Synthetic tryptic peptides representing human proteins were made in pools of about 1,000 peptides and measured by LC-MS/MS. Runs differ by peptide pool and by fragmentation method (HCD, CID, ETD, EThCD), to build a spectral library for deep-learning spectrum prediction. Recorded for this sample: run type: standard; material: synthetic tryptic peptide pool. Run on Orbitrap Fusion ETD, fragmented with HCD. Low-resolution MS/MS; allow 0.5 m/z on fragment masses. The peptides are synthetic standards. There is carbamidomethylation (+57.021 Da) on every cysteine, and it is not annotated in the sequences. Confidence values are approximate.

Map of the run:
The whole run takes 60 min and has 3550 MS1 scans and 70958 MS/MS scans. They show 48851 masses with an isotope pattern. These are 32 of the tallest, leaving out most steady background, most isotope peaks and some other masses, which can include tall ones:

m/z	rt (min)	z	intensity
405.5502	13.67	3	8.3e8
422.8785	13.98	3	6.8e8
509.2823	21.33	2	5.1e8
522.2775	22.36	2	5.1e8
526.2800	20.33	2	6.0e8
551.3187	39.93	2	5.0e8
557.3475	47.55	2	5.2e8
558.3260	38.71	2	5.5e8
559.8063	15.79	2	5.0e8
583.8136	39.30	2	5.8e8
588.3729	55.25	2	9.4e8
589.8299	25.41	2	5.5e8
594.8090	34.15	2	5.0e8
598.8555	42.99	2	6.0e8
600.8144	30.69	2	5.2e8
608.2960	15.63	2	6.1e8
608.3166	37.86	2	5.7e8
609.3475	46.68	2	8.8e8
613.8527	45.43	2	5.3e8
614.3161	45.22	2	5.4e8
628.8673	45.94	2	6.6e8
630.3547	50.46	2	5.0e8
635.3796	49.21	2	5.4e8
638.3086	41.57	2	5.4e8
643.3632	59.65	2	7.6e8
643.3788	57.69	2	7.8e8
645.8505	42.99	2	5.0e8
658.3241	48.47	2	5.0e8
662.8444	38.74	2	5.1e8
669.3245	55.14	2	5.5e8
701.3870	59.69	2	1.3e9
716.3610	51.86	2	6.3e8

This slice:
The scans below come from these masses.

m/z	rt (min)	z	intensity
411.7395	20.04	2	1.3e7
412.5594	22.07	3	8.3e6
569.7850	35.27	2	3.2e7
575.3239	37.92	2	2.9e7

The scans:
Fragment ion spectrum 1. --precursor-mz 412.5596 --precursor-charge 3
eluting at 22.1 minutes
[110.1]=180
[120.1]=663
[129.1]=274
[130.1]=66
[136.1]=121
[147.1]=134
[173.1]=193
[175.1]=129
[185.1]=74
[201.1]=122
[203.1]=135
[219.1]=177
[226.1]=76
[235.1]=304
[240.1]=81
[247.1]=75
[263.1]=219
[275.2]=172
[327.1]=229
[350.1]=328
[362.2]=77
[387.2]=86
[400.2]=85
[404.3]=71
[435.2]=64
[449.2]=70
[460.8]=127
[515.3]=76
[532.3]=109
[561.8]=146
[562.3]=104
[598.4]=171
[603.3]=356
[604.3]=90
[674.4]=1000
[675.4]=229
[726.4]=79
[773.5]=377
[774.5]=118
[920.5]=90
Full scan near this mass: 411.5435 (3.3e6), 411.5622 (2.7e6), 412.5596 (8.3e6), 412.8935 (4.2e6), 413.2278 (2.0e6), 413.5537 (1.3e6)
Marked peaks: 674.4 [y6] | 120.1 [imm F] | 129.1 [y1-H2O] | 561.8 [y11^2] | 147.1 [y1] | 460.8 [y8^2] | 562.3 [b6] | 920.5 [y8] | 387.2 [a5]
Sequence: NGSGVFISDIVK - 65%

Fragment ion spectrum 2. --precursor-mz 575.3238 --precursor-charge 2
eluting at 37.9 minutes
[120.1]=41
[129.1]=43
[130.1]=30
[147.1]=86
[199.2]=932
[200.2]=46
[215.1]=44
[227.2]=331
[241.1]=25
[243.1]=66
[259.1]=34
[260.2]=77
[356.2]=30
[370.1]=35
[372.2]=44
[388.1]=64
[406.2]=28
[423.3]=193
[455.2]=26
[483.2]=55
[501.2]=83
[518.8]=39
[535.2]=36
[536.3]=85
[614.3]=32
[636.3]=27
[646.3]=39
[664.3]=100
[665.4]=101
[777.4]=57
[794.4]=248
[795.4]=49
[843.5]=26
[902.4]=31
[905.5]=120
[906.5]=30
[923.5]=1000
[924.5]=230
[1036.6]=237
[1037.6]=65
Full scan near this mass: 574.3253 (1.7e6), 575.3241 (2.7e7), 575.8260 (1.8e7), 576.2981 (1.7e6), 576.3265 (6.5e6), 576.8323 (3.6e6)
Marked peaks: 147.1 [y1] | 501.2 [b4-H2O] | 260.2 [y2] | 777.4 [y6] | 215.1 [a2] | 372.2 [b3] | 129.1 [y1-H2O] | 120.1 [imm F] | 259.1 [y4^2] | 614.3 [b5-H2O]
Sequence: QNEFLTRLK with an M+1 precursor - 80% or LARCLFELK - 10%
More than one peptide fits the precursor and some of the fragments.

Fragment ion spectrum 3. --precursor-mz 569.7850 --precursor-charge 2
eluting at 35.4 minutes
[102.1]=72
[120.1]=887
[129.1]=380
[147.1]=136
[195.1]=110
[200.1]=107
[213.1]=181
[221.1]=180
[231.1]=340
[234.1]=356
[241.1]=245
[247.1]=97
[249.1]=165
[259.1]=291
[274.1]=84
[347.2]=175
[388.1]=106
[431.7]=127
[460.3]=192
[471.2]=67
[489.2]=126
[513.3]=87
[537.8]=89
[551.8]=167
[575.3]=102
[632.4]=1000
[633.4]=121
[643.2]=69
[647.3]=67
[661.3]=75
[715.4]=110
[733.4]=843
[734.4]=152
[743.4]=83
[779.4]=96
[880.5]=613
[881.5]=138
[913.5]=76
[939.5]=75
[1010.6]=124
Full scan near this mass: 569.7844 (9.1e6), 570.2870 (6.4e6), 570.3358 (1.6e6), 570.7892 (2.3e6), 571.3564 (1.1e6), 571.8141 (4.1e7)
Marked peaks: 733.4 [y6] | 460.3 [y3] | 734.4 [y6 M+1] | 715.4 [y6-H2O] | 388.1 [b3-NH3] | 575.3 [y4] | 274.1 [y2] | 661.3 [b6-NH3]
Sequence: QIYASDWVR with an M+1 precursor - 60%

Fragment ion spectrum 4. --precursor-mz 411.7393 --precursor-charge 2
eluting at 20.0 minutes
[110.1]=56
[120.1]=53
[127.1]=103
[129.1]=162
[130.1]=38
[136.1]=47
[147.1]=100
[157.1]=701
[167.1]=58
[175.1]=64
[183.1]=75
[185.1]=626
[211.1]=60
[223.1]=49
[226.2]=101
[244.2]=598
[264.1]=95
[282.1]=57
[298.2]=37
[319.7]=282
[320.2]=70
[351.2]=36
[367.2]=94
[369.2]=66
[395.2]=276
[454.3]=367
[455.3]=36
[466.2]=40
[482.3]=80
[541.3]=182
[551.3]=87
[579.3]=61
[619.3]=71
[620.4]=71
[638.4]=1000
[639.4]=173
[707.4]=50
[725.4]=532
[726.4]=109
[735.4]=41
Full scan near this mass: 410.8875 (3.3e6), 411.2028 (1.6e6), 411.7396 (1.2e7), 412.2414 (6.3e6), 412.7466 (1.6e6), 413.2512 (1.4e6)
Marked peaks: 638.4 [y6] | 157.1 [a2] | 185.1 [b2] | 244.2 [y2 or a3] | 454.3 [y4] | 639.4 [y6 M+1] | 129.1 [y1-H2O] | 226.2 [y2-H2O] | 147.1 [y1] | 551.3 [y5] | 482.3 [b5] | 620.4 [y6-H2O] | 369.2 [b4] | 579.3 [b6] | 167.1 [b2-H2O] | 351.2 [b4-H2O] | 455.3 [y4 M+1]
Sequence: LASPLPPQ - 85% or LAPSLPPQ - 10%
Two adjacent residues could be the other way round.

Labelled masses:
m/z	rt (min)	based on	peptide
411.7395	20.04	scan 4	LASPLPPQ
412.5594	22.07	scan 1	NGSGVFISDIVK (uncertain)
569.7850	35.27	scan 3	QIYASDWVR with an M+1 precursor (uncertain)
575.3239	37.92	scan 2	QNEFLTRLK with an M+1 precursor (uncertain)